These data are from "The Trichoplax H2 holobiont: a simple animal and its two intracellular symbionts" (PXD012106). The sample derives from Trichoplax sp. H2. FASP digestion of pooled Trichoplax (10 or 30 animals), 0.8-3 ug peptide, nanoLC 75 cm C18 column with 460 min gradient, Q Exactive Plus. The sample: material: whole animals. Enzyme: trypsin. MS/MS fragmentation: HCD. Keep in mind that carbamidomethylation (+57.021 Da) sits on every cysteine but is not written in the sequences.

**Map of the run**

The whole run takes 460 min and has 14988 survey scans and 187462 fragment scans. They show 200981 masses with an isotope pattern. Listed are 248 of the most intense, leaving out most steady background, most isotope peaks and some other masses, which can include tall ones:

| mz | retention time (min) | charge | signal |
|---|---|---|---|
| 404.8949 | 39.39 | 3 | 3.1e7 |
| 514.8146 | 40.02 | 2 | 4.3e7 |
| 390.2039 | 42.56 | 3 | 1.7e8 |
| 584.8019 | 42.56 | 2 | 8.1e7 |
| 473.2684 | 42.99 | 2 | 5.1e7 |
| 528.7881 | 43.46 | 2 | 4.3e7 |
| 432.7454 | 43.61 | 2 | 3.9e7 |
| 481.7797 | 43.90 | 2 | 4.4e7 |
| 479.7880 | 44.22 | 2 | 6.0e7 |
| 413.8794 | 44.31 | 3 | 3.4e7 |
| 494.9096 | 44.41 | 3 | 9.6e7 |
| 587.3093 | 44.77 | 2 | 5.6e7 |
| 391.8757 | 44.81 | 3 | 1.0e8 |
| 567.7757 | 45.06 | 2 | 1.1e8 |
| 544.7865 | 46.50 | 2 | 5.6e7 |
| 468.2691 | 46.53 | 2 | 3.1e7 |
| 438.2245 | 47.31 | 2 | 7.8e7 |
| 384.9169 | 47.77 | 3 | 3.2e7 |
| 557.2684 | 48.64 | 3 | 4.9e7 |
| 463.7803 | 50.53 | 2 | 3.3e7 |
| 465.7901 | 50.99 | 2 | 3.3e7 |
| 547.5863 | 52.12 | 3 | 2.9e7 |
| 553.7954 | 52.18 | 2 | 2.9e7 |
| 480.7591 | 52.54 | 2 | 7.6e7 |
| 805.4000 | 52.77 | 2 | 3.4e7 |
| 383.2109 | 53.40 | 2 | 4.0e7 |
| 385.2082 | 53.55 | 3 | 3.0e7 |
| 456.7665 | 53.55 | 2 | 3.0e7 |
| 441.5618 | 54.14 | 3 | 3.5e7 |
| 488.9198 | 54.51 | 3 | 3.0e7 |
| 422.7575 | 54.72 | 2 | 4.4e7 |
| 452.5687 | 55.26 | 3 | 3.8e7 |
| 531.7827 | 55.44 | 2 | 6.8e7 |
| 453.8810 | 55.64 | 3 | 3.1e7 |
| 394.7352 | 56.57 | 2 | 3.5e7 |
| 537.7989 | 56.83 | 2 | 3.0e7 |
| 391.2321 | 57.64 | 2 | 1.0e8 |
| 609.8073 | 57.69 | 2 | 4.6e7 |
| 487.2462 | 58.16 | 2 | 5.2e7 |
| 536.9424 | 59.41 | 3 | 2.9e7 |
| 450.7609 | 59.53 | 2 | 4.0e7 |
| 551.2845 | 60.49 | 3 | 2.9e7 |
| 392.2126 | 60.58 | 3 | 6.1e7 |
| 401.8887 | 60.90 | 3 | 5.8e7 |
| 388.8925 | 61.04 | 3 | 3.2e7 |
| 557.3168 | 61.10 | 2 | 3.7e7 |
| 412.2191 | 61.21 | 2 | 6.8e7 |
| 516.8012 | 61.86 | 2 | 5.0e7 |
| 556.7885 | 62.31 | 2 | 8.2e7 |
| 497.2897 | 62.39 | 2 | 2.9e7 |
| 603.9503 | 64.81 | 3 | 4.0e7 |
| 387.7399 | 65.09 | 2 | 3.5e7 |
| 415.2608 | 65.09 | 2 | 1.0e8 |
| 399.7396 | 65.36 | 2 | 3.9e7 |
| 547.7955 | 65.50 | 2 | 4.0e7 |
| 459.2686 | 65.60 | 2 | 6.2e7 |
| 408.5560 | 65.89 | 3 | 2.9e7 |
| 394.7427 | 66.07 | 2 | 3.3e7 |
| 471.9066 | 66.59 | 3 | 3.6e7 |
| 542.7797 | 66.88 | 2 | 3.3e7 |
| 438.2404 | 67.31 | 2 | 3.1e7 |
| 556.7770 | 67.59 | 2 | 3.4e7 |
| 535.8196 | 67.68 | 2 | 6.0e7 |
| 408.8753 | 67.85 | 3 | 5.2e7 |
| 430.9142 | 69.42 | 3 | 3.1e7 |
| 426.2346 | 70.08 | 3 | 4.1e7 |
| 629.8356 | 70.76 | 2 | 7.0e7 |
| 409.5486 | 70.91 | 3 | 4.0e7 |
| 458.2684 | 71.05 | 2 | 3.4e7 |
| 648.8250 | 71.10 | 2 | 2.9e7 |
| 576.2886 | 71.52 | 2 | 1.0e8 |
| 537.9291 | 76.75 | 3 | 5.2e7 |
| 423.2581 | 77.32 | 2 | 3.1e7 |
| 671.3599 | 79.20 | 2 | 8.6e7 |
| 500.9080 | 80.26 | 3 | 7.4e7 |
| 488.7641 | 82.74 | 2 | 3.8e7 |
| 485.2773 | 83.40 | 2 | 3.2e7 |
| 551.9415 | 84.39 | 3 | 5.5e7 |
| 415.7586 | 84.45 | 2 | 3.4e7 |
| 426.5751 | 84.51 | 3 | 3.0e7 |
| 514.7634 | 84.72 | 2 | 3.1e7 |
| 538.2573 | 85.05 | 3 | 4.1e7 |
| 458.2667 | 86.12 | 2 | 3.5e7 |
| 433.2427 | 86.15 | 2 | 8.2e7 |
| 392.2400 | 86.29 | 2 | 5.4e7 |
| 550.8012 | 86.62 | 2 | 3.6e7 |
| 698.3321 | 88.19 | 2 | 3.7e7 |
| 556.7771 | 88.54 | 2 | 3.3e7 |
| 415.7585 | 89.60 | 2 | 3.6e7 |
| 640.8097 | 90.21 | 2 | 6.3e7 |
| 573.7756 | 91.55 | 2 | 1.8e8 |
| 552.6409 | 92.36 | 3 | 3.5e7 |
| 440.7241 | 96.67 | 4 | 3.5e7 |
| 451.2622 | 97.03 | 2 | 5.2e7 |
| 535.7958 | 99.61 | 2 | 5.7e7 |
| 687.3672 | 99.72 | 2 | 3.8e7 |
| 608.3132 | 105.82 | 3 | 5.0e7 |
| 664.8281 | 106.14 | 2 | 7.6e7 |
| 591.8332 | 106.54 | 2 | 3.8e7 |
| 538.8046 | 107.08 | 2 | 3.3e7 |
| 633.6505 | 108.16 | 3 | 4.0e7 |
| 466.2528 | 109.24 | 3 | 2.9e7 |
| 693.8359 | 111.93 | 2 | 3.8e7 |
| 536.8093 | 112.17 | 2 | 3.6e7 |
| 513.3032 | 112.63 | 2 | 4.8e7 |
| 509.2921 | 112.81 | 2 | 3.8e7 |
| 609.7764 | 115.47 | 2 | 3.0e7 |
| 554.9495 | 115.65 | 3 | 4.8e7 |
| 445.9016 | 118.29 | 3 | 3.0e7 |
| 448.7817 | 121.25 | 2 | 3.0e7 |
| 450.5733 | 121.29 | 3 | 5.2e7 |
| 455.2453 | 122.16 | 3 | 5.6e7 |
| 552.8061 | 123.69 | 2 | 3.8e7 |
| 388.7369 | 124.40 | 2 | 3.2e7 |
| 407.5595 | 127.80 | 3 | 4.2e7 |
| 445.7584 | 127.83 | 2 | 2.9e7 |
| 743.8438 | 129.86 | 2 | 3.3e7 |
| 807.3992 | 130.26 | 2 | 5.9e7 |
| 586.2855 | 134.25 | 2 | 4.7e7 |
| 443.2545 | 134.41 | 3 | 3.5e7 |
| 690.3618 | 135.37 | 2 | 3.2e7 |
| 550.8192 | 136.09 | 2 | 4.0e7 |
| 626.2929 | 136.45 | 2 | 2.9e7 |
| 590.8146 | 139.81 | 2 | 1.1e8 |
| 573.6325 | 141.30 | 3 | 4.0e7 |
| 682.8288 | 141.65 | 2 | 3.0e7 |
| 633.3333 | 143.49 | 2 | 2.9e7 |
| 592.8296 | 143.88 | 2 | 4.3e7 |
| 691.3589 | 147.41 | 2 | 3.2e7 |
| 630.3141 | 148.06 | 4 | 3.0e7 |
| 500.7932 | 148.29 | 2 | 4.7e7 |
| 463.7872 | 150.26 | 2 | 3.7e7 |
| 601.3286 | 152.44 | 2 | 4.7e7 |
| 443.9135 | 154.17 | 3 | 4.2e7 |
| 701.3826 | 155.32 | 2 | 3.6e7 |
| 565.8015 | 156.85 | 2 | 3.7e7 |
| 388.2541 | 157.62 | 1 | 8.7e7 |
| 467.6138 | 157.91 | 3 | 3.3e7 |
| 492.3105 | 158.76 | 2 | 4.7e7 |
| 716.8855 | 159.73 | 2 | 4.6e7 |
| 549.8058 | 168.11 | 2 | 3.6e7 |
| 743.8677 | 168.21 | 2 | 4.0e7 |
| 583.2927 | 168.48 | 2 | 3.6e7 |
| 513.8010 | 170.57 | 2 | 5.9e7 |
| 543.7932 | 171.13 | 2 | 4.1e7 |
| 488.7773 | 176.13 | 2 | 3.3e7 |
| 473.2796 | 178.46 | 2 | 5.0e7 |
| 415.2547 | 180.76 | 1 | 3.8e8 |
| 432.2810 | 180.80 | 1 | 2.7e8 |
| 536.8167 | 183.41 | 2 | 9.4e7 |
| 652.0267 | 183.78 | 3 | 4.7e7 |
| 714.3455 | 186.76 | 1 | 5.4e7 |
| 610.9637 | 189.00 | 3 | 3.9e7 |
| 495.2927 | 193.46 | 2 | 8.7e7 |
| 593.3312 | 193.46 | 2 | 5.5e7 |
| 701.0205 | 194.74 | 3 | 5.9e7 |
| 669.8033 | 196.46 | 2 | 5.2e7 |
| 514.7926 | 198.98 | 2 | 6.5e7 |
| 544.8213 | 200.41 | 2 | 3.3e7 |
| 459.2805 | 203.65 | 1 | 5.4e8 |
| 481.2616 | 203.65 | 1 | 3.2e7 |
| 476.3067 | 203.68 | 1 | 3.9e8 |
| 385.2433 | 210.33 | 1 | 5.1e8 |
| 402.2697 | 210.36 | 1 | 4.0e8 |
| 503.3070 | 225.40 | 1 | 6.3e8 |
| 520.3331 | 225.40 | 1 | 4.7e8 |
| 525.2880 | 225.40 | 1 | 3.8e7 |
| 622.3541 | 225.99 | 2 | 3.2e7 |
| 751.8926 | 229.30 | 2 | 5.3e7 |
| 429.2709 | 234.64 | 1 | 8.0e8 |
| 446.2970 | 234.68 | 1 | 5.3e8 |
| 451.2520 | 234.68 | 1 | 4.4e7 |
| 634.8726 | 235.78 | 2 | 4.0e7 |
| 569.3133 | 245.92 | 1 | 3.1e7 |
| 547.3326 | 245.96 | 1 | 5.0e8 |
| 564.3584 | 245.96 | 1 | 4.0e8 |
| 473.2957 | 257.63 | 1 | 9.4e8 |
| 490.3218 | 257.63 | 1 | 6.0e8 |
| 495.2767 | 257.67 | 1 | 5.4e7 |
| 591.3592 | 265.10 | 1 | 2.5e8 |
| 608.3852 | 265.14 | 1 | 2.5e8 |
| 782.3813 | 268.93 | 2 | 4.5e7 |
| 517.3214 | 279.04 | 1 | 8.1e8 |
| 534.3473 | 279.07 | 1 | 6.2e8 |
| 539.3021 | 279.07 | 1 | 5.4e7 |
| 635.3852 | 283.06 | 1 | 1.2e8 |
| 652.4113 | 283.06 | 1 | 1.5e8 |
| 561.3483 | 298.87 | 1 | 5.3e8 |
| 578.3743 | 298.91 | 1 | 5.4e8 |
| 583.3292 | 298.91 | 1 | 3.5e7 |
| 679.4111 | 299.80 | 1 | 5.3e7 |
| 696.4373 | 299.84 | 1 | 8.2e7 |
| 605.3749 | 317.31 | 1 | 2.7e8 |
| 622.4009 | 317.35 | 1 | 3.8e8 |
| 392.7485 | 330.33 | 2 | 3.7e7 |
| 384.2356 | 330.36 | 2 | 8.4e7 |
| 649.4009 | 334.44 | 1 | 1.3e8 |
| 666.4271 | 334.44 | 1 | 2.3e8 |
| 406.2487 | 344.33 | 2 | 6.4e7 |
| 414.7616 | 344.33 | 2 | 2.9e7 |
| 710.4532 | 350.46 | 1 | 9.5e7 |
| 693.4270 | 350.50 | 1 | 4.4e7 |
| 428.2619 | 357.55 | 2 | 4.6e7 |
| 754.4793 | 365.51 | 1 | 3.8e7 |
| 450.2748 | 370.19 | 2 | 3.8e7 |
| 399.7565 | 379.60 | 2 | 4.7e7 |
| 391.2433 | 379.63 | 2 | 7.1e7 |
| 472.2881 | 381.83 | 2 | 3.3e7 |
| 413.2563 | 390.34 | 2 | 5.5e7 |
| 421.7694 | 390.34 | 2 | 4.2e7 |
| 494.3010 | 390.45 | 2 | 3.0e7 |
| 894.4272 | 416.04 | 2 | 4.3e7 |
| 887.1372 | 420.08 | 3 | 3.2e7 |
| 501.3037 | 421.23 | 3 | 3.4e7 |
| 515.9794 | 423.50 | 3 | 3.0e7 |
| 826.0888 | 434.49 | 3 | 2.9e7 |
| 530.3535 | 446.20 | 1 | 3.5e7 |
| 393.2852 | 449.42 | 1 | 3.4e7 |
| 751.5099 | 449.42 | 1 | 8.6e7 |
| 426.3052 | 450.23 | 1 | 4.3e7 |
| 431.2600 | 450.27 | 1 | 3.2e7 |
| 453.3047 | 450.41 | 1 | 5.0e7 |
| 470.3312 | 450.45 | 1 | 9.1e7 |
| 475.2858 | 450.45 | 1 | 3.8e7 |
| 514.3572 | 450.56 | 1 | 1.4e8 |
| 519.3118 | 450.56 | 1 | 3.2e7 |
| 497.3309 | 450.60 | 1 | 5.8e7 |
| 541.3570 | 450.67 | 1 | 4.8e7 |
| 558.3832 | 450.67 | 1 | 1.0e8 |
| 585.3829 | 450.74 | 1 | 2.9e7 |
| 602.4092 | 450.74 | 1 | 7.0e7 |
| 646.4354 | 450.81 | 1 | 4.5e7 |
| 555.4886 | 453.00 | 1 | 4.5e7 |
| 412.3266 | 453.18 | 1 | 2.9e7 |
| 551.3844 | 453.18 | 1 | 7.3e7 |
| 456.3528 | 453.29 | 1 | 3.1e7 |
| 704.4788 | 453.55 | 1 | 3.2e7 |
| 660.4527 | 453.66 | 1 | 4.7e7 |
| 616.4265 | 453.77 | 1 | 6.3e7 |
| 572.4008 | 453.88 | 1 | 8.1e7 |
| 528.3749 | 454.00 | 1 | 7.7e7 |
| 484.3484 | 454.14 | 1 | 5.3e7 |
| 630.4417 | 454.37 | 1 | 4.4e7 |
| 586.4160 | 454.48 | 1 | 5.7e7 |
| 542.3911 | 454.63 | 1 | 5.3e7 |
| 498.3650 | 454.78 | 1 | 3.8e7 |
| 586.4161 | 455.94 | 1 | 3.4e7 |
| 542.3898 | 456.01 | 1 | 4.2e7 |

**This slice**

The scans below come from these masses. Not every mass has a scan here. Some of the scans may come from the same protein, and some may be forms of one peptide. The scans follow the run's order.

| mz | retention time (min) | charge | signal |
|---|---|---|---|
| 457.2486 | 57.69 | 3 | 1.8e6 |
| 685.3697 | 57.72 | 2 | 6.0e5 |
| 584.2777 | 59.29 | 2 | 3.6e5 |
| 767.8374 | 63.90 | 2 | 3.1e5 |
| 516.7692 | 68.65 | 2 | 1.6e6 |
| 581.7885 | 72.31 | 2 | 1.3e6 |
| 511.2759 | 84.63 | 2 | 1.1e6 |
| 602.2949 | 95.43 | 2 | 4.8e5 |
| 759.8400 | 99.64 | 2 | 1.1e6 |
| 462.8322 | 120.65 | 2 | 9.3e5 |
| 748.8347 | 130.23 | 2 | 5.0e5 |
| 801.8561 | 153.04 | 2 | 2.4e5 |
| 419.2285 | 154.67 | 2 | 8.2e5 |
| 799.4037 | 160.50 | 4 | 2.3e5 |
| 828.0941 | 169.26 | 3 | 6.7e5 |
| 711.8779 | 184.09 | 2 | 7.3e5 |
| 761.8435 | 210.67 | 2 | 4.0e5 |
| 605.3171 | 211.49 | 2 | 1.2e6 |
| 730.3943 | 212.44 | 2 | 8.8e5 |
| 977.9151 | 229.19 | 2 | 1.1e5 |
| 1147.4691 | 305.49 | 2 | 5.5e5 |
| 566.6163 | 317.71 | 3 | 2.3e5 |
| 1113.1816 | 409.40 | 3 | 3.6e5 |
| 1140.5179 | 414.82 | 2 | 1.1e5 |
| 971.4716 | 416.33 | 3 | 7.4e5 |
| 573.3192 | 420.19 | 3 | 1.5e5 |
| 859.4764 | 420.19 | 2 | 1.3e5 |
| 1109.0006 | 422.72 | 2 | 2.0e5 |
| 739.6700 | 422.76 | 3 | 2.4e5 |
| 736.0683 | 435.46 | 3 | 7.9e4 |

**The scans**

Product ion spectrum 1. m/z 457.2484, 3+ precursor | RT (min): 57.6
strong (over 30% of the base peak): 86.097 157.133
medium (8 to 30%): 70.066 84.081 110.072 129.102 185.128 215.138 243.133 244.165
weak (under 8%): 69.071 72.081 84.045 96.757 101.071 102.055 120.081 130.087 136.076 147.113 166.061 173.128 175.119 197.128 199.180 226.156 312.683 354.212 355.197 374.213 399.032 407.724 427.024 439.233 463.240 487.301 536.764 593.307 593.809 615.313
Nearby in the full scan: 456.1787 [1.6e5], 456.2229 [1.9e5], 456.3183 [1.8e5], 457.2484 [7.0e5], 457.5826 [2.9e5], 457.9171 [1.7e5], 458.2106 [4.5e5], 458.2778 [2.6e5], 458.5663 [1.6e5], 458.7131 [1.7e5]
Best match: AIIEEAKQDQPK
Conf.: 99%
Peak assignments: 70.07: Imm-P; 84.05: Imm-E-H2O; 84.08: Imm-K-NH3; 86.10: Imm-L/I; 101.07: Imm-Q; 102.06: Imm-E; 129.10: y1-H2O; 130.09: y1-NH3; 147.11: y1; 157.13: a2; 185.13: b2; 215.14: internal-IE-CO; 226.16: y2-H2O; 243.13: internal-IE; 244.17: y2; 354.21: y3-H2O; 355.20: y3-NH3; 407.72: y7++; 463.24: y8-H2O++; 536.76: y9++; 593.31: y10++; 593.81: y10++ M+1; 615.31: y5

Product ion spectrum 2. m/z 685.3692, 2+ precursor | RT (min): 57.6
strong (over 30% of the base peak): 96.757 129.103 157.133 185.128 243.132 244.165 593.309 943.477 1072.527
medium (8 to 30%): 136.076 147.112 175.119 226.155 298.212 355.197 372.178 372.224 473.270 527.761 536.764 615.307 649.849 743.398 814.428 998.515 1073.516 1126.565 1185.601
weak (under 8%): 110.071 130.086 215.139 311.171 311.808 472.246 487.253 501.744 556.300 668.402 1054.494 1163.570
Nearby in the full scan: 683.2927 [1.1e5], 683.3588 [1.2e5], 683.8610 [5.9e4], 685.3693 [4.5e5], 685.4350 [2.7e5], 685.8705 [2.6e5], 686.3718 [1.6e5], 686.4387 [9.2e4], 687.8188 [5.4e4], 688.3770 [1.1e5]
Same neutral mass as scan 1, in a different charge state and at about the same time. The peaks in common include that scan's b2, y1, y2, y5, y9++ and y10++.
Best match: AIIEEAKQDQPK
Conf.: 99%
Peak assignments: 129.10: y1-H2O; 130.09: y1-NH3; 147.11: y1; 157.13: a2; 185.13: b2; 215.14: internal-IE-CO; 226.16: y2-H2O; 243.13: internal-IE; 244.17: y2; 298.21: b3; 355.20: y3-NH3; 372.18: internal-IEE; 372.22: y3; 472.25: y8++; 487.25: y4; 527.76: y9-H2O++; 536.76: y9++; 556.30: b5; 593.31: y10++; 615.31: y5; 649.85: y11++; 743.40: y6; 814.43: y7; 943.48: y8; 998.52: b9; 1072.53: y9; 1126.57: b10; 1185.60: y10

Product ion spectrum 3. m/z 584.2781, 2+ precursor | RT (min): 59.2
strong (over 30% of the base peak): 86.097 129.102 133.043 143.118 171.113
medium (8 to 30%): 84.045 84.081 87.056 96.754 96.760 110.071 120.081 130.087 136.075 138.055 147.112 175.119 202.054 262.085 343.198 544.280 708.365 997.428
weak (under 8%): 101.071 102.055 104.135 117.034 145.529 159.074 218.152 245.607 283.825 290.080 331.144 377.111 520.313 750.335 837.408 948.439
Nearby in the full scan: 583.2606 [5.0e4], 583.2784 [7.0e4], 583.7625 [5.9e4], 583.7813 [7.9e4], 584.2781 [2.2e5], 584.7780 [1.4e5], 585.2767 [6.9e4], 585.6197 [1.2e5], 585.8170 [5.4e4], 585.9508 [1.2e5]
Best match: AVCESFQQAK
Conf.: 99%
Peak assignments: 84.05: Imm-E-H2O; 84.08: Imm-K-NH3; 101.07: Imm-Q; 102.06: Imm-E; 120.08: Imm-F; 129.10: y1-H2O; 130.09: y1-NH3; 133.04: Imm-C(cam); 143.12: a2; 147.11: y1; 171.11: b2; 218.15: y2; 331.14: b3; 377.11: internal-CES; 708.37: y6; 837.41: y7; 997.43: y8

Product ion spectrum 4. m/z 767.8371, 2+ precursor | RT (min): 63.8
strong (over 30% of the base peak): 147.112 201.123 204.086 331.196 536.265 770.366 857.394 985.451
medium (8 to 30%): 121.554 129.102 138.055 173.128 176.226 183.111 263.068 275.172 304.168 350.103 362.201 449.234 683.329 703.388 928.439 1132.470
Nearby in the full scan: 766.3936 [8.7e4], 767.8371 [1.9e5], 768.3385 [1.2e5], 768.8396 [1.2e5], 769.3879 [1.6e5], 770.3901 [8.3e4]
Best match: LSSDM[Oxidation]GASSFSSSQK
Conf.: 99%
Peak assignments: 129.10: y1-H2O; 147.11: y1; 173.13: a2; 183.11: b2-H2O; 201.12: b2; 263.07: internal-DM[Oxidation]; 275.17: y2; 350.10: internal-SDM[Oxidation]; 362.20: y3; 449.23: y4; 536.27: y5; 683.33: y6; 770.37: y7; 857.39: y8; 928.44: y9; 985.45: y10

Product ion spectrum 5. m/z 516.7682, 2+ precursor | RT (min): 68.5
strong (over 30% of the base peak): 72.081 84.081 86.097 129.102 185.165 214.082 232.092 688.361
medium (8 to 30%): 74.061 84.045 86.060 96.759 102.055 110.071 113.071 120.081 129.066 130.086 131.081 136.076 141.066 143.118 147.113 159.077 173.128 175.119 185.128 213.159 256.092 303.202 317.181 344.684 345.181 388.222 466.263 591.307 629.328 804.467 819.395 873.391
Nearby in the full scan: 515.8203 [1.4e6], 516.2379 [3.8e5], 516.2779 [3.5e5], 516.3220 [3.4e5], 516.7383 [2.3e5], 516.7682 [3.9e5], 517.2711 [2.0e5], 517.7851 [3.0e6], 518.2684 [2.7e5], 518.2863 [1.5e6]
Best match: SSGIPETSVR
Conf.: 90%
Peak assignments: 72.08: Imm-V; 74.06: Imm-T; 84.05: Imm-E-H2O; 86.10: Imm-L/I; 102.06: Imm-E; 175.12: y1; 214.08: b3-H2O; 232.09: b3; 344.68: y6++; 591.31: y5; 688.36: y6

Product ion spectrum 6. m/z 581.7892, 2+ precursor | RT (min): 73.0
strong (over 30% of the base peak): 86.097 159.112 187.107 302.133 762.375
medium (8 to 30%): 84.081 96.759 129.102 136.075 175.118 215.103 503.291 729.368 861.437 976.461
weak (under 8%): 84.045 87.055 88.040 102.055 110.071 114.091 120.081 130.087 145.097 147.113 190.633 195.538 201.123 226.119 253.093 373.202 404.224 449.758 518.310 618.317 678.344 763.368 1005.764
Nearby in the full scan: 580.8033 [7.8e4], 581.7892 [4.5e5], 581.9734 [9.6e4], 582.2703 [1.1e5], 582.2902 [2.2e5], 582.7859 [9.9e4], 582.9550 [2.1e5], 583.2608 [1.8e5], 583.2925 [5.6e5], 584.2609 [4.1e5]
Best match: SVDVGSDVTQR
Conf.: 99%
Peak assignments: 84.05: Imm-Q-NH3; 88.04: Imm-D; 159.11: a2; 175.12: y1; 187.11: b2; 201.12: internal-VT; 215.10: internal-VD; 302.13: b3; 404.22: y3; 503.29: y4; 618.32: y5; 762.38: y7; 861.44: y8; 976.46: y9

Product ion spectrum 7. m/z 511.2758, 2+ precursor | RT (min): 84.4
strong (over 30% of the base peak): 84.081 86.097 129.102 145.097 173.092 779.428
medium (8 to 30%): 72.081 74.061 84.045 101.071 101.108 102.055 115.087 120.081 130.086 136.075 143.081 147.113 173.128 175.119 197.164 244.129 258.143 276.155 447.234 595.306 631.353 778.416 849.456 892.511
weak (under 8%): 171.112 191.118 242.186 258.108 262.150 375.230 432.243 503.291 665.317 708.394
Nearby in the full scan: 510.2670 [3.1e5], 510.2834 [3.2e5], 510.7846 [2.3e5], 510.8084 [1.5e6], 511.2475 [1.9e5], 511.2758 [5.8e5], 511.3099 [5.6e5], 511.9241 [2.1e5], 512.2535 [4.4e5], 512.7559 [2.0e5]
Best match: TAAFQQLSR
Conf.: 99%
Peak assignments: 74.06: a1; 84.05: Imm-Q-NH3; 86.10: Imm-L/I; 101.07: Imm-Q; 120.08: Imm-F; 145.10: a2; 173.09: b2; 175.12: y1; 244.13: b3; 262.15: y2; 375.23: y3; 503.29: y4; 631.35: y5; 778.42: y6; 849.46: y7
Probable co-eluting peptide: KLALYGVEK, 2+, precursor 510.81. Ions: 147.11: y1; 242.19: b2; 276.16: y2; 432.24: y4; 595.31: y5; 708.39: y6; 779.43: y7; 892.51: y8

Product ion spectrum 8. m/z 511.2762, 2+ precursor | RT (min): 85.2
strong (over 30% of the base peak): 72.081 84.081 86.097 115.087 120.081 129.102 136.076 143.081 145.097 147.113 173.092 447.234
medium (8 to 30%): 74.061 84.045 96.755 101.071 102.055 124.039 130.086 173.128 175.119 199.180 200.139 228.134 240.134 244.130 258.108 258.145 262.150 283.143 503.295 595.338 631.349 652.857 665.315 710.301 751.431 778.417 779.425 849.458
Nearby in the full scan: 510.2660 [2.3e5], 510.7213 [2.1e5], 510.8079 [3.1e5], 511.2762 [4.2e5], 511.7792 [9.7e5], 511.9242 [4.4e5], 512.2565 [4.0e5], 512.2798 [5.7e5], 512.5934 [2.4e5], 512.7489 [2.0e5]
The same precursor as scan 7. Shared peaks include scan 7's b2, b3, y1, y2, y4, y5, y6 and y7.
Best match: TAAFQQLSR
Conf.: 99%
Peak assignments: 74.06: a1; 84.05: Imm-Q-NH3; 86.10: Imm-L/I; 101.07: Imm-Q; 120.08: Imm-F; 145.10: a2; 173.09: b2; 175.12: y1; 244.13: b3; 262.15: y2; 503.30: y4; 631.35: y5; 778.42: y6; 849.46: y7

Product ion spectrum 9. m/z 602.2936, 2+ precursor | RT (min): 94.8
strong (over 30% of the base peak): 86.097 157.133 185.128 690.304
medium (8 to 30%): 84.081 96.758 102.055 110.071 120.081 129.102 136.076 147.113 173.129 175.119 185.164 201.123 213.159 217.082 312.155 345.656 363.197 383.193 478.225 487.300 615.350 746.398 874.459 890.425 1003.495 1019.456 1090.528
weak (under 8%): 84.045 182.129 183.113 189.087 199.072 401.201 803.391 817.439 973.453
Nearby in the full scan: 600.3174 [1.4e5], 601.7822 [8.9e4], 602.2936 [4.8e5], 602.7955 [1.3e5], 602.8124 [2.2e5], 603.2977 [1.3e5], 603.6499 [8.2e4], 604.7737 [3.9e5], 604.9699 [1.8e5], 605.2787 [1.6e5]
Best match: AIESLPDDSTR
Conf.: 99%
Peak assignments: 84.05: Imm-E-H2O; 86.10: Imm-L/I; 102.06: Imm-E; 157.13: a2; 175.12: y1; 185.13: b2; 189.09: internal-ST; 199.07: internal-ES-H2O; 217.08: internal-ES; 345.66: y6++; 363.20: y3; 383.19: b4-H2O; 401.20: b4; 478.23: y4; 690.30: y6; 803.39: y7; 890.43: y8; 1019.46: y9
Probable co-eluting peptide: ISEGAMQAQIR, 2+, precursor 602.31. Ions: 201.12: b2; 487.30: y4; 746.40: y6; 817.44: y7; 874.46: y8; 1003.50: y9; 1090.53: y10

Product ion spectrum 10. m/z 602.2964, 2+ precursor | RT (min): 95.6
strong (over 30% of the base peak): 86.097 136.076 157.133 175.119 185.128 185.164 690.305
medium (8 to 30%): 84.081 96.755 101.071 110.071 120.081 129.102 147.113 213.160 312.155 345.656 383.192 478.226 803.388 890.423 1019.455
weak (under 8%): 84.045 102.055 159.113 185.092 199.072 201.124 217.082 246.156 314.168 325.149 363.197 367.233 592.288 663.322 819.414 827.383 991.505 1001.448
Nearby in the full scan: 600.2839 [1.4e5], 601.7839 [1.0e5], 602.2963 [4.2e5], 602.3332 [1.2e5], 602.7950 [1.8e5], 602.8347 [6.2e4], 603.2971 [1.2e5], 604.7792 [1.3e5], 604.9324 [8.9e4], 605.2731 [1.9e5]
The same precursor as scan 9. The peaks in common include that scan's y1, y3, y4, y6, y6++, y7, y8 and y9.
Best match: AIESLPDDSTR
Conf.: 99%
Peak assignments: 84.05: Imm-E-H2O; 86.10: Imm-L/I; 102.06: Imm-E; 157.13: a2; 175.12: y1; 185.13: b2; 199.07: internal-ES-H2O; 201.12: internal-SL; 217.08: internal-ES; 314.17: b3; 345.66: y6++; 363.20: y3; 383.19: b4-H2O; 478.23: y4; 690.31: y6; 803.39: y7; 890.42: y8; 1001.45: y9-H2O; 1019.46: y9

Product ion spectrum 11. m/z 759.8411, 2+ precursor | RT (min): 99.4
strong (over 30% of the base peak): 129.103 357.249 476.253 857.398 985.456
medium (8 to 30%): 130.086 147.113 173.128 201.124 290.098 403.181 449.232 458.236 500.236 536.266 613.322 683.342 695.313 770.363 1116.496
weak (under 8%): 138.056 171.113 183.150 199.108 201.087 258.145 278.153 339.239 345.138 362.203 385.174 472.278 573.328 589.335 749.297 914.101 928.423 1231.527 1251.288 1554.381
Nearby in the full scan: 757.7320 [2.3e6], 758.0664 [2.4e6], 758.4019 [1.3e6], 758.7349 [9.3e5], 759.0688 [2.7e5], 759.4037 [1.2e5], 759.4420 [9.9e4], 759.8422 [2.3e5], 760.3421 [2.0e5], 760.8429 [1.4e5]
Relative to scan 4, this peptide measures about 15.99 Da lighter. The peaks in common include scan 4's y1, y3, y4, y5, y6, y7, y8 and y10.
Best match: LSSDMGASSFSSSQK
Conf.: 99%
Peak assignments: 129.10: y1-H2O; 130.09: y1-NH3; 147.11: y1; 173.13: a2; 201.12: b2; 258.15: y2-NH3; 290.10: internal-SSD; 362.20: y3; 385.17: b4-H2O; 403.18: b4; 449.23: y4; 536.27: y5; 683.34: y6; 770.36: y7; 857.40: y8; 985.46: y10; 1116.50: y11; 1231.53: y12

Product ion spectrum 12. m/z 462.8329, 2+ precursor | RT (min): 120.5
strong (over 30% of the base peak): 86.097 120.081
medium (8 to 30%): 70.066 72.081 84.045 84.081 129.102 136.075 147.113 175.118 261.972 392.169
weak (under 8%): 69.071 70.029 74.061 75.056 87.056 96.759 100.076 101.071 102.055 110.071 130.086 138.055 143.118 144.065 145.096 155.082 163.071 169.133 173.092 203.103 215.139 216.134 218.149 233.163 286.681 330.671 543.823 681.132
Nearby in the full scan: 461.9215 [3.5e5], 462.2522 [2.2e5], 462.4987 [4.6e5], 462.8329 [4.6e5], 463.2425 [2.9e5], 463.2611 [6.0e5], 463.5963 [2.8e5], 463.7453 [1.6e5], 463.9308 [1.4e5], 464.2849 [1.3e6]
Best match: no peptide assigned

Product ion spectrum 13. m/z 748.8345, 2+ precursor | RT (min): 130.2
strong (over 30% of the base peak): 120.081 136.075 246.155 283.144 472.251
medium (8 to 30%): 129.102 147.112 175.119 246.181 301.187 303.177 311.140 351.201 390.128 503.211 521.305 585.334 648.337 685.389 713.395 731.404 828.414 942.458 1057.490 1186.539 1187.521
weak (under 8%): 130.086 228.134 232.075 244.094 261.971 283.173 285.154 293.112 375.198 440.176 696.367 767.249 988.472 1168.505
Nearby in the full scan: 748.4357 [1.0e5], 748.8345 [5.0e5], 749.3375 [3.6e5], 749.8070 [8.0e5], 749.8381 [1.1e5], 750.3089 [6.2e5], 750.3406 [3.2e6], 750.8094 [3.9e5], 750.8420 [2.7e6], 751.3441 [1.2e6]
Best match: FYEDNDQLPEAR
Conf.: 99%
Peak assignments: 120.08: Imm-F; 136.08: Imm-Y; 175.12: y1; 244.09: internal-DQ; 246.16: y2; 283.14: a2; 293.11: internal-YE; 311.14: b2; 375.20: y3; 440.18: b3; 472.25: y4; 585.33: y5; 696.37: y6-NH3; 713.40: y6; 767.25: b6-NH3; 828.41: y7; 942.46: y8; 1057.49: y9; 1168.51: y10-H2O; 1186.54: y10

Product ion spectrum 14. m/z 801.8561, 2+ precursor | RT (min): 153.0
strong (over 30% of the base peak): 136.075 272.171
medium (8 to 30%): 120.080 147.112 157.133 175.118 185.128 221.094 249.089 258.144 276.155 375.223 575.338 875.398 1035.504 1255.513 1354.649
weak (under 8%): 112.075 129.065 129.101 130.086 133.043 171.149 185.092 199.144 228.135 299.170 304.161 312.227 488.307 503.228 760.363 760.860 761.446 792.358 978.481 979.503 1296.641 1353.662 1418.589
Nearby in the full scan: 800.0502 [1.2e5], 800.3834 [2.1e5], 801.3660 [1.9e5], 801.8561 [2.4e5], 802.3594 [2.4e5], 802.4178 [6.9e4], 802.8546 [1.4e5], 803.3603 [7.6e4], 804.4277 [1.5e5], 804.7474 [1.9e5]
Best match: AIYGYCSQLCDPR
Conf.: 90%
Peak assignments: 133.04: Imm-C(cam); 136.08: Imm-Y; 157.13: a2; 175.12: y1; 185.13: b2; 221.09: internal-YG; 272.17: y2; 875.40: y7; 1255.51: y10; 1418.59: y11

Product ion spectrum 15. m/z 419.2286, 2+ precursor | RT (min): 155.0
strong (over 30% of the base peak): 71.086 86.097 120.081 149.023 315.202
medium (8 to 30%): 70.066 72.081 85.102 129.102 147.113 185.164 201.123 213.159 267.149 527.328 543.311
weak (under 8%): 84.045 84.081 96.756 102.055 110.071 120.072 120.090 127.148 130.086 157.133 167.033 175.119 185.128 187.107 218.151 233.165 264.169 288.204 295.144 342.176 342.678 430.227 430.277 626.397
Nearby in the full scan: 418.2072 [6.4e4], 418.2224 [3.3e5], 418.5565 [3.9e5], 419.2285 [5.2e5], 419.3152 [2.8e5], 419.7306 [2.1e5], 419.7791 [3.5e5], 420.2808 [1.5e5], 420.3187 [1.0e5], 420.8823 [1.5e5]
Best match: FFIDPAK
Conf.: 99%
Peak assignments: 70.07: Imm-P; 84.08: Imm-K-NH3; 86.10: Imm-L/I; 120.08: Imm-F; 129.10: y1-H2O; 130.09: y1-NH3; 147.11: y1; 201.12: y2-NH3; 218.15: y2; 267.15: a2; 295.14: b2; 315.20: y3; 430.23: y4; 543.31: y5

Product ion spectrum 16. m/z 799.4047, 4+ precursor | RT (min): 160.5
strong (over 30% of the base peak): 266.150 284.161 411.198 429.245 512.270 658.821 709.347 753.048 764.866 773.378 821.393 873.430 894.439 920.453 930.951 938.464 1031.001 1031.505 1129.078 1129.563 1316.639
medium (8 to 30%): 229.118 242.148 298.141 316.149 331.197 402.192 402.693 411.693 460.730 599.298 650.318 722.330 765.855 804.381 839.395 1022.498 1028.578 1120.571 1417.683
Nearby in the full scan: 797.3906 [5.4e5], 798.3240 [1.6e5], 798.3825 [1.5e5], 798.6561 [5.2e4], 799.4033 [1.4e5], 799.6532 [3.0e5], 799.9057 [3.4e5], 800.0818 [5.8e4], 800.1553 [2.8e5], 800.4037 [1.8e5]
Best match: VGQHTNTTVPVSLDSIQTPQETKEEVNSR
Conf.: 90%
Peak assignments: 229.12: internal-LD; 242.15: internal-IQ; 266.15: internal-PVS-H2O; 284.16: internal-PVS; 298.14: internal-SLD-H2O; 316.15: internal-SLD; 411.20: b8-H2O++; 411.69: b8-NH3++; 460.73: b9-H2O++; 512.27: internal-PVSLD; 599.30: internal-PVSLDS; 650.32: y11-NH3++; 658.82: y11++; 709.35: y12++; 753.05: y20+++; 764.87: y13-NH3++; 773.38: y13++; 821.39: b8-H2O; 839.40: b8; 873.43: y15++; 920.45: b9-H2O; 930.95: y16++; 938.46: b9; 1022.50: y18-NH3++; 1031.00: y18++; 1031.51: y18++ M+1; 1129.08: y20++; 1316.64: y11; 1417.68: y12

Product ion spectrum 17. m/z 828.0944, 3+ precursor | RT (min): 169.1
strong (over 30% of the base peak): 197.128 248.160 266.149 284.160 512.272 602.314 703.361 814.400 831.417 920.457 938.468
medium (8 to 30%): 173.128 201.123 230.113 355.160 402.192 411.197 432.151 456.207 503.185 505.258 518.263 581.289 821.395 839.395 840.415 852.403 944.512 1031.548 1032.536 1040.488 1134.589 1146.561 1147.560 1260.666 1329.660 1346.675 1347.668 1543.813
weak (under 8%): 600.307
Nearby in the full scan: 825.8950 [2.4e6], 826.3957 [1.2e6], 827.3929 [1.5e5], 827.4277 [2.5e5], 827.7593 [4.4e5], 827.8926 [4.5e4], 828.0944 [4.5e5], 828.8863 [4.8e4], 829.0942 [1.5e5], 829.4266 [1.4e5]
Best match: VGQHTNTTVPVSLDSIQTPQETK isolated at M+2
Conf.: 99%
Peak assignments: 173.13: internal-TV-CO; 197.13: internal-VP; 201.12: internal-TV; 230.11: internal-QT; 248.16: y2; 266.15: internal-PVS-H2O; 284.16: internal-PVS; 355.16: internal-PQE; 411.20: b8-H2O++; 456.21: internal-TPQE; 505.26: y4; 512.27: internal-PVSLD; 518.26: b10++; 602.31: y5; 703.36: y6; 814.40: y7-NH3; 821.40: b8-H2O; 831.42: y7; 839.40: b8; 920.46: b9-H2O; 938.47: b9; 1134.59: b11; 1146.56: y10; 1147.56: y10 M+1; 1329.66: y12-NH3; 1346.68: y12; 1347.67: y12 M+1

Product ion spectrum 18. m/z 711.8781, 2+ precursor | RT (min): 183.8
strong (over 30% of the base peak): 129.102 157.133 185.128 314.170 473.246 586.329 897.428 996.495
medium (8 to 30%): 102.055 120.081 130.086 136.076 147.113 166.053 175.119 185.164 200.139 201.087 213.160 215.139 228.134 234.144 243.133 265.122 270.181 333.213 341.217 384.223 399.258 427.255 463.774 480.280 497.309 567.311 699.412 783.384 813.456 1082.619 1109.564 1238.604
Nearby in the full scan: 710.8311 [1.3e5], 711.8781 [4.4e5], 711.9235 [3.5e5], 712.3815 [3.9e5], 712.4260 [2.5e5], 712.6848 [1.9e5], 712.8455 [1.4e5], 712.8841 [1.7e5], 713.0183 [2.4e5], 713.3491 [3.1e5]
Best match: LAELVNSESFVSK
Conf.: 99%
Peak assignments: 102.06: Imm-E; 120.08: Imm-F; 129.10: y1-H2O; 130.09: y1-NH3; 147.11: y1; 157.13: a2; 185.13: b2; 185.16: internal-LV-CO; 201.09: internal-AE; 213.16: internal-LV; 215.14: internal-EL-CO; 234.14: y2; 243.13: internal-EL; 314.17: b3; 333.21: y3; 399.26: a4; 427.26: b4; 480.28: y4; 567.31: y5; 783.38: y7; 897.43: y8; 996.50: y9

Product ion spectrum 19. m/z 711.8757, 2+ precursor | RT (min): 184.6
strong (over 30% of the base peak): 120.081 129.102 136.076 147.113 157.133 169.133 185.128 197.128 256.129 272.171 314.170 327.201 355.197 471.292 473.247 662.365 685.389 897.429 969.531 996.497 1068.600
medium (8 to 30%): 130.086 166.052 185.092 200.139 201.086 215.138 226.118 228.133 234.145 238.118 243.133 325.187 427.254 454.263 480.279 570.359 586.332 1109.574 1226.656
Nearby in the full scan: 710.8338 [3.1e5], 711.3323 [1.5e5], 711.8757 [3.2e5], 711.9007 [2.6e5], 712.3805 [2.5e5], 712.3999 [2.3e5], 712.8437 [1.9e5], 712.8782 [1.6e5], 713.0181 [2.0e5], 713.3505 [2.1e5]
The same precursor as scan 18. Shared peaks include that scan's b2, b3, b4, y1, y2, y4, y8 and y9.
Best match: LAELVNSESFVSK
Conf.: 99%
Peak assignments: 120.08: Imm-F; 129.10: y1-H2O; 130.09: y1-NH3; 147.11: y1; 157.13: a2; 185.13: b2; 234.15: y2; 314.17: b3; 327.20: internal-LVN; 427.25: b4; 480.28: y4; 897.43: y8; 996.50: y9; 1109.57: y10

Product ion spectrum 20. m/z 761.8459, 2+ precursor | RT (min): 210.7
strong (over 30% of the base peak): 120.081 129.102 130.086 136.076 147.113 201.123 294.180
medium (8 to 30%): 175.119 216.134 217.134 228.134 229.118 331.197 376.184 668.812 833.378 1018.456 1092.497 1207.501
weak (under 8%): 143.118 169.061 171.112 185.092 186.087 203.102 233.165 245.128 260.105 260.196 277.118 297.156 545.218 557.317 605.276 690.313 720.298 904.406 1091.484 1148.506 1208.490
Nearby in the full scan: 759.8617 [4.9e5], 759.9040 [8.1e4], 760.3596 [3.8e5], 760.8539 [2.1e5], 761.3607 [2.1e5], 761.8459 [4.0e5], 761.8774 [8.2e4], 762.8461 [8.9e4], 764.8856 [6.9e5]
Best match: DLFENALDNCPSK
Conf.: 99%
Peak assignments: 120.08: Imm-F; 129.10: y1-H2O; 130.09: y1-NH3; 147.11: y1; 185.09: internal-PS; 186.09: internal-NA; 201.12: a2; 216.13: y2-H2O; 229.12: b2; 277.12: internal-FE; 331.20: y3; 376.18: b3; 605.28: y5; 690.31: b6; 720.30: y6; 833.38: y7; 904.41: y8; 1018.46: y9

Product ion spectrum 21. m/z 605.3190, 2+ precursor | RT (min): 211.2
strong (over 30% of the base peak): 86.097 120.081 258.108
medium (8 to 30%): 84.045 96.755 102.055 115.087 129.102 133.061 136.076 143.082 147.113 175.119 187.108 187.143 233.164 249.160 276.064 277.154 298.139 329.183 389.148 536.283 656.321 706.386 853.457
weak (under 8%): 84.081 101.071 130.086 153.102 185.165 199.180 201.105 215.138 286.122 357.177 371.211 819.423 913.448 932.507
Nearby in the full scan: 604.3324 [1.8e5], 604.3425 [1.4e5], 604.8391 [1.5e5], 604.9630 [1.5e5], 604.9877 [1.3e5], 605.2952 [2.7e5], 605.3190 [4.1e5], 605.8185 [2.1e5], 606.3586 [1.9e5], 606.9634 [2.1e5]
Best match: AADVFGLPYTR
Conf.: 99%
Peak assignments: 86.10: Imm-L/I; 115.09: a2; 120.08: Imm-F; 136.08: Imm-Y; 143.08: b2; 175.12: y1; 258.11: b3; 329.18: a4; 357.18: b4; 536.28: y4; 706.39: y6; 853.46: y7

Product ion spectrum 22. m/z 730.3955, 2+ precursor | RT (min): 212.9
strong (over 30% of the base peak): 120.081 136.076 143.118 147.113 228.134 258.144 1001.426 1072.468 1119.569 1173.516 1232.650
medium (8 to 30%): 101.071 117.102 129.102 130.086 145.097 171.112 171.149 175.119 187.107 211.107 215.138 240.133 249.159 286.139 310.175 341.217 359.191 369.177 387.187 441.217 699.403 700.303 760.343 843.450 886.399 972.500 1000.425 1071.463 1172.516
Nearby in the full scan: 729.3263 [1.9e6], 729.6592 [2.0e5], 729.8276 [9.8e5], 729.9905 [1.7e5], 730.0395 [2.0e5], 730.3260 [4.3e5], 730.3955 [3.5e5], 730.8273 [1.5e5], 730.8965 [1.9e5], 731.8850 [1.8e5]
Best match: VQLFEGSPQDVIK
Conf.: 99%
Peak assignments: 101.07: Imm-Q; 120.08: Imm-F; 129.10: y1-H2O; 130.09: y1-NH3; 147.11: y1; 211.11: b2-NH3; 228.13: b2; 341.22: b3; 699.40: y6; 843.45: y8; 972.50: y9; 1119.57: y10; 1232.65: y11

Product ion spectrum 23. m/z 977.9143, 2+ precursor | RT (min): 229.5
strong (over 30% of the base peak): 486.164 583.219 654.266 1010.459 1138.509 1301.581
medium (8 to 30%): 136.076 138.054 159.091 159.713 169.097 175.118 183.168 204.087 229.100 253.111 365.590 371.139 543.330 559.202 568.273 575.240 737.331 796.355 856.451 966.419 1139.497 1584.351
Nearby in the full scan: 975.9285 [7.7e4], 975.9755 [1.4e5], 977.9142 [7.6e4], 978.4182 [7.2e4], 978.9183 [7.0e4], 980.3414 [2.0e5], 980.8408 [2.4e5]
Best match: CIN[Ammonia-loss]DPAYQDVNNTYER
Conf.: 75%
Peak assignments: 136.08: Imm-Y; 169.10: internal-PA; 175.12: y1; 371.14: b3; 486.16: b4; 568.27: y4; 583.22: b5; 654.27: b6; 796.36: y6; 1010.46: y8; 1138.51: y9; 1301.58: y10

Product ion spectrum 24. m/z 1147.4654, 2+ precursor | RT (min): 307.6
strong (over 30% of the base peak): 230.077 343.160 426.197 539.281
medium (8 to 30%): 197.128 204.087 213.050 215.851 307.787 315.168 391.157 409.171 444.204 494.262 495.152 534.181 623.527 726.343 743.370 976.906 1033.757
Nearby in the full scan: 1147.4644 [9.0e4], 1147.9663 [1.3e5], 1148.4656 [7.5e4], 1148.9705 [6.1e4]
Best match: not identified

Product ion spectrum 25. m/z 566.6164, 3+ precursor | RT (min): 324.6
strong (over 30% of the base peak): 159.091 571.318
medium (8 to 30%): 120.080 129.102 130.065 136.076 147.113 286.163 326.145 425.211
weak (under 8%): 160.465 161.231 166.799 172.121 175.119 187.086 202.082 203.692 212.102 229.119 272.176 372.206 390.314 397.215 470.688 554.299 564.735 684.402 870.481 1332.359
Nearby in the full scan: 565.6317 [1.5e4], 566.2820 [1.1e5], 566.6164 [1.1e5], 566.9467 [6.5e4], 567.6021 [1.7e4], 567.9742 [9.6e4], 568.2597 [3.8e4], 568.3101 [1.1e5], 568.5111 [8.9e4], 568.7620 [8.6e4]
Best match: none found

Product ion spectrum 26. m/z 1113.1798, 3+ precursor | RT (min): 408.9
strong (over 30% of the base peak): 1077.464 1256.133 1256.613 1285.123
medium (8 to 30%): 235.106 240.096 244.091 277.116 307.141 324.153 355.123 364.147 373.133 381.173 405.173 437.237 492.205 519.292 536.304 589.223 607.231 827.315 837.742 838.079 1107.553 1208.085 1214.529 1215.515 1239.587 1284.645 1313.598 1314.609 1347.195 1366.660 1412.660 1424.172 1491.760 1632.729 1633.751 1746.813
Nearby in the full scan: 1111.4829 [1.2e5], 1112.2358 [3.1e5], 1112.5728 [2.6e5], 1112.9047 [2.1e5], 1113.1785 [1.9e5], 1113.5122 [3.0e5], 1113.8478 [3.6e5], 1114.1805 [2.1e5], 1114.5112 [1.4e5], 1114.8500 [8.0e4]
Best match: SFEQDYGPPEIVTELGYVVHPCEGDLVCK
Conf.: 90%
Peak assignments: 235.11: b2; 307.14: y2; 324.15: internal-PPE; 355.12: internal-EQD-H2O; 364.15: b3; 373.13: internal-EQD; 381.17: internal-GPPE; 405.17: internal-FEQ; 437.24: internal-PPEI; 492.21: b4; 519.29: y4; 536.30: internal-PPEIV; 589.22: b5-H2O; 607.23: b5; 827.32: b7; 1077.46: y9; 1214.53: y10; 1313.60: y11; 1314.61: y11 M+1; 1412.66: y12; 1632.73: y14

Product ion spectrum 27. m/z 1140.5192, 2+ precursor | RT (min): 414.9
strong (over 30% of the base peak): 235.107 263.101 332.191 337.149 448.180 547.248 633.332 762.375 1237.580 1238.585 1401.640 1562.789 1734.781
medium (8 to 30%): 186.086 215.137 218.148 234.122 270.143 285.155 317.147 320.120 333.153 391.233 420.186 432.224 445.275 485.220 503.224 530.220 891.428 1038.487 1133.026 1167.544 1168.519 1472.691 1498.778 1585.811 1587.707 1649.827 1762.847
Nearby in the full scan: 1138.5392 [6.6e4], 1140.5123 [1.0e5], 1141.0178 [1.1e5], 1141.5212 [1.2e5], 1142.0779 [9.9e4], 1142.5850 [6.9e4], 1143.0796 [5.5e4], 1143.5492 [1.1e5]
Best match: DFGQVFDAYAQFEEGMLNAK
Conf.: 99%
Peak assignments: 186.09: internal-GQ; 218.15: y2; 235.11: a2; 263.10: b2; 285.16: internal-GQV; 320.12: b3; 332.19: y3; 333.15: internal-FGQ; 420.19: a4; 432.22: internal-FGQV; 445.28: y4; 448.18: b4; 530.22: b5-NH3; 547.25: b5; 633.33: y6; 762.38: y7; 891.43: y8; 1038.49: y9; 1237.58: y11; 1238.59: y11 M+1

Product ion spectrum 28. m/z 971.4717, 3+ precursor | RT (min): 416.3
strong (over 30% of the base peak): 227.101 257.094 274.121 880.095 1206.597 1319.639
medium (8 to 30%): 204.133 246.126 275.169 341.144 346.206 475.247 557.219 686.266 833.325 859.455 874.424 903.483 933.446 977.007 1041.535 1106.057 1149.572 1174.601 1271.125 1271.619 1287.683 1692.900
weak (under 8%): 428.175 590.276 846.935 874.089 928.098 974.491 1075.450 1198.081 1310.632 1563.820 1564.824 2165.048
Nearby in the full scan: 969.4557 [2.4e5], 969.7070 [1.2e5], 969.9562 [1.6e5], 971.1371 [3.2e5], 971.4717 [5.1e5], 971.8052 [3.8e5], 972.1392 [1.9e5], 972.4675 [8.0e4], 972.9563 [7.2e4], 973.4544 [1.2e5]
Best match: LCPENSEEFIEYLLSIDRIDEAAGK isolated at M+1
Conf.: 99%
Peak assignments: 204.13: y2; 227.10: internal-PE; 246.13: a2; 274.12: b2; 275.17: y3; 341.14: internal-PEN; 346.21: y4; 428.18: internal-PENS; 475.25: y5; 557.22: internal-PENSE; 590.28: y6; 846.94: y15++; 859.46: y8; 880.10: y23+++; 903.48: y16++; 974.49: y9; 977.01: y17++; 1041.54: y18++; 1106.06: y19++; 1149.57: y20++; 1174.60: y11; 1198.08: y21-NH3++; 1206.60: y21++; 1271.13: y22++; 1271.62: y22++ M+1; 1287.68: y12; 1310.63: y23-H2O++; 1319.64: y23++; 1563.82: y14; 1564.82: y14 M+1

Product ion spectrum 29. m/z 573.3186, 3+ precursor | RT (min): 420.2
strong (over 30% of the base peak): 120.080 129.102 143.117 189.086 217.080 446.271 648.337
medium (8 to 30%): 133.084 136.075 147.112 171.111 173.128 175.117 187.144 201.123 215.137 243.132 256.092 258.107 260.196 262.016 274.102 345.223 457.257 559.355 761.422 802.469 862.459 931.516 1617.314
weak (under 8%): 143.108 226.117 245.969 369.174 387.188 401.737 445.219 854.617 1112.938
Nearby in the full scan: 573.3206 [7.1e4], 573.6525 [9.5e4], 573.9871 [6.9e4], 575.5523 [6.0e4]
Best match: GIGSELVSLTIEQMIK
Conf.: 90%
Peak assignments: 129.10: y1-H2O; 143.12: a2; 147.11: y1; 171.11: b2; 256.09: internal-GSE-H2O; 260.20: y2; 274.10: internal-GSE; 387.19: internal-IGSE; 648.34: y5; 761.42: y6; 862.46: y7

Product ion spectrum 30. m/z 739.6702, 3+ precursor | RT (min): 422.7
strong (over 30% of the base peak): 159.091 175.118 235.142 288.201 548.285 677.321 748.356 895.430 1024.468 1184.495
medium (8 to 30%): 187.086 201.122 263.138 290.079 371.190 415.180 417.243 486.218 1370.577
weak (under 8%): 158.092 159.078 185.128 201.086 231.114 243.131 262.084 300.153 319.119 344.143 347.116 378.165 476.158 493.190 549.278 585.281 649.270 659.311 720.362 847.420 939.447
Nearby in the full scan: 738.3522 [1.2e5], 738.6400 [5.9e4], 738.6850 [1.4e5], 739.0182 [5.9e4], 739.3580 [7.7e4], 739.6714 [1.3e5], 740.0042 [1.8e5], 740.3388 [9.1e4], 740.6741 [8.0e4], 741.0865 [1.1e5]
Best match: YVDDLAAVWCEFAEMELR
Conf.: 99%
Peak assignments: 158.09: y1-NH3; 159.09: Imm-W; 175.12: y1; 185.13: internal-LA; 201.09: internal-AE; 235.14: a2; 243.13: internal-EL; 262.08: internal-CE-CO; 263.14: b2; 288.20: y2; 290.08: internal-CE; 300.15: internal-DLA; 319.12: internal-WC-CO; 344.14: internal-DDL; 347.12: internal-WC; 371.19: internal-DLAA; 378.17: b3; 415.18: internal-DDLA; 417.24: y3; 476.16: internal-WCE; 493.19: b4; 548.29: y4; 677.32: b6; 748.36: b7; 847.42: b8; 895.43: y7; 1024.47: y8; 1184.50: y9; 1370.58: y10

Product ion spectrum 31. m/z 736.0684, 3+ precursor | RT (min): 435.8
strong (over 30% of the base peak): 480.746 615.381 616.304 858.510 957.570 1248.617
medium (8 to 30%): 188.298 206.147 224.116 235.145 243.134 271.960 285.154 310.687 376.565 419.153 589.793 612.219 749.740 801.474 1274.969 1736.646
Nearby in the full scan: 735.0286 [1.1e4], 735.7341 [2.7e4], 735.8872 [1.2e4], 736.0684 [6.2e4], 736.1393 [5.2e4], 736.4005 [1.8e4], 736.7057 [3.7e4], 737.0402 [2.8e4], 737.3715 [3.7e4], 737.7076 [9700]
Best match: unknown

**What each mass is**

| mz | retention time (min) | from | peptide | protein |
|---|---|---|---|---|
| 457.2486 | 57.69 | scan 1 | AIIEEAKQDQPK | Pre-mRNA-splicing factor SYF1 (B3RP50) |
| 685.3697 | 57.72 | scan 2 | AIIEEAKQDQPK | Pre-mRNA-splicing factor SYF1 (B3RP50) |
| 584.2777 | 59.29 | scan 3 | AVCESFQQAK | Elongator complex protein 3 (B3S1C1) |
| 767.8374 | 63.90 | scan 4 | LSSDM[Oxidation]GASSFSSSQK | H/ACA ribonucleoprotein complex subunit (B3RVQ8) |
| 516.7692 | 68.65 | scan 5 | SSGIPETSVR | Pre-mRNA-splicing factor SYF1 (B3RP50) |
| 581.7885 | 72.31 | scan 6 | SVDVGSDVTQR | Uncharacterized protein (B3SEE2) |
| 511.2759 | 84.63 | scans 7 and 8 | TAAFQQLSR | Uncharacterized protein (B3SEE2) |
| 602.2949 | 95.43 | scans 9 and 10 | AIESLPDDSTR | Pre-mRNA-splicing factor SYF1 (B3RP50) |
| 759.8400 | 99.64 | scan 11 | LSSDMGASSFSSSQK | H/ACA ribonucleoprotein complex subunit (B3RVQ8) |
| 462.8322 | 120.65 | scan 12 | no label | - |
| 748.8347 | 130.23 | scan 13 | FYEDNDQLPEAR | Pre-mRNA-splicing factor SYF1 (B3RP50) |
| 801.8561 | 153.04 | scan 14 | AIYGYCSQLCDPR | Pre-mRNA-splicing factor SYF1 (B3RP50) |
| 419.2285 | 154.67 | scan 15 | FFIDPAK | H/ACA ribonucleoprotein complex subunit (B3RVQ8) |
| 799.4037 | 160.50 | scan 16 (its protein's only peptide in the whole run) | VGQHTNTTVPVSLDSIQTPQETKEEVNSR | Thioredoxin domain-containing protein (B3S900) (rests on one peptide) |
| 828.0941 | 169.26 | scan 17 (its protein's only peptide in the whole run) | VGQHTNTTVPVSLDSIQTPQETK isolated at M+2 | Thioredoxin domain-containing protein (B3S900) (rests on one peptide) |
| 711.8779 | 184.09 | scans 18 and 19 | LAELVNSESFVSK | Pre-mRNA-splicing factor SYF1 (B3RP50) |
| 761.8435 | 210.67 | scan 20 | DLFENALDNCPSK | Pre-mRNA-splicing factor SYF1 (B3RP50) |
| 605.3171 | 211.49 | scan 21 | AADVFGLPYTR | Pre-mRNA-splicing factor SYF1 (B3RP50) |
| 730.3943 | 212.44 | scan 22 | VQLFEGSPQDVIK | Pre-mRNA-splicing factor SYF1 (B3RP50) |
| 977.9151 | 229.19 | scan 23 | CIN[Ammonia-loss]DPAYQDVNNTYER (uncertain) | Pre-mRNA-splicing factor SYF1 (B3RP50), if the peptide is right |
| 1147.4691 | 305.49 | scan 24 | no label | - |
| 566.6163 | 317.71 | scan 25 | no label | - |
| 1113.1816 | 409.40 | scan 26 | SFEQDYGPPEIVTELGYVVHPCEGDLVCK | H/ACA ribonucleoprotein complex subunit (B3RVQ8) |
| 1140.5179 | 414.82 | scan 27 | DFGQVFDAYAQFEEGMLNAK | Pre-mRNA-splicing factor SYF1 (B3RP50) |
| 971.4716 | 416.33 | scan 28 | LCPENSEEFIEYLLSIDRIDEAAGK isolated at M+1 | Pre-mRNA-splicing factor SYF1 (B3RP50) |
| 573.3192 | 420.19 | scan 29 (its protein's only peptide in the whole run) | GIGSELVSLTIEQMIK | N-terminal methionine N(alpha)-acetyltransferase NatC (B3RK77) (rests on one peptide) |
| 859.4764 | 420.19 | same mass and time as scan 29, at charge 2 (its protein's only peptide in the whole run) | GIGSELVSLTIEQMIK | N-terminal methionine N(alpha)-acetyltransferase NatC (B3RK77) (rests on one peptide) |
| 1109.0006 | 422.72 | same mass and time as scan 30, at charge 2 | YVDDLAAVWCEFAEMELR | Pre-mRNA-splicing factor SYF1 (B3RP50) |
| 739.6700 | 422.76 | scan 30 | YVDDLAAVWCEFAEMELR | Pre-mRNA-splicing factor SYF1 (B3RP50) |
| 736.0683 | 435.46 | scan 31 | no label | - |

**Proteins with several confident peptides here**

- Scans 1, 2, 5, 9, 10, 13, 14, 18, 19, 20, 21, 22, 27, 28 and 30: 12 peptides of Pre-mRNA-splicing factor SYF1 (TRIADDRAFT_21689, B3RP50, Trichoplax adhaerens). These scans cover residues 144-153, 161-198, 277-296, 350-362, 390-401, 414-431, 564-576, 625-635, 641-651, 672-684 and 756-767 of its 833 residues. Scan 23 may belong here too.
- Scans 4, 11, 15 and 26: 3 peptides of H/ACA ribonucleoprotein complex subunit (TRIADDRAFT_55741, B3RVQ8, Trichoplax adhaerens). These scans cover residues 42-70 and 110-131 of its 237 residues.
- Scans 6, 7 and 8: 2 peptides of Uncharacterized protein (TRIADDRAFT_62633, B3SEE2, Trichoplax adhaerens). These scans cover residues 114-122 and 427-437 of its 680 residues.
- Scans 16 and 17: 2 peptides of Thioredoxin domain-containing protein (TRIADDRAFT_60803, B3S900, Trichoplax adhaerens). These scans cover residues 150-178 of its 376 residues.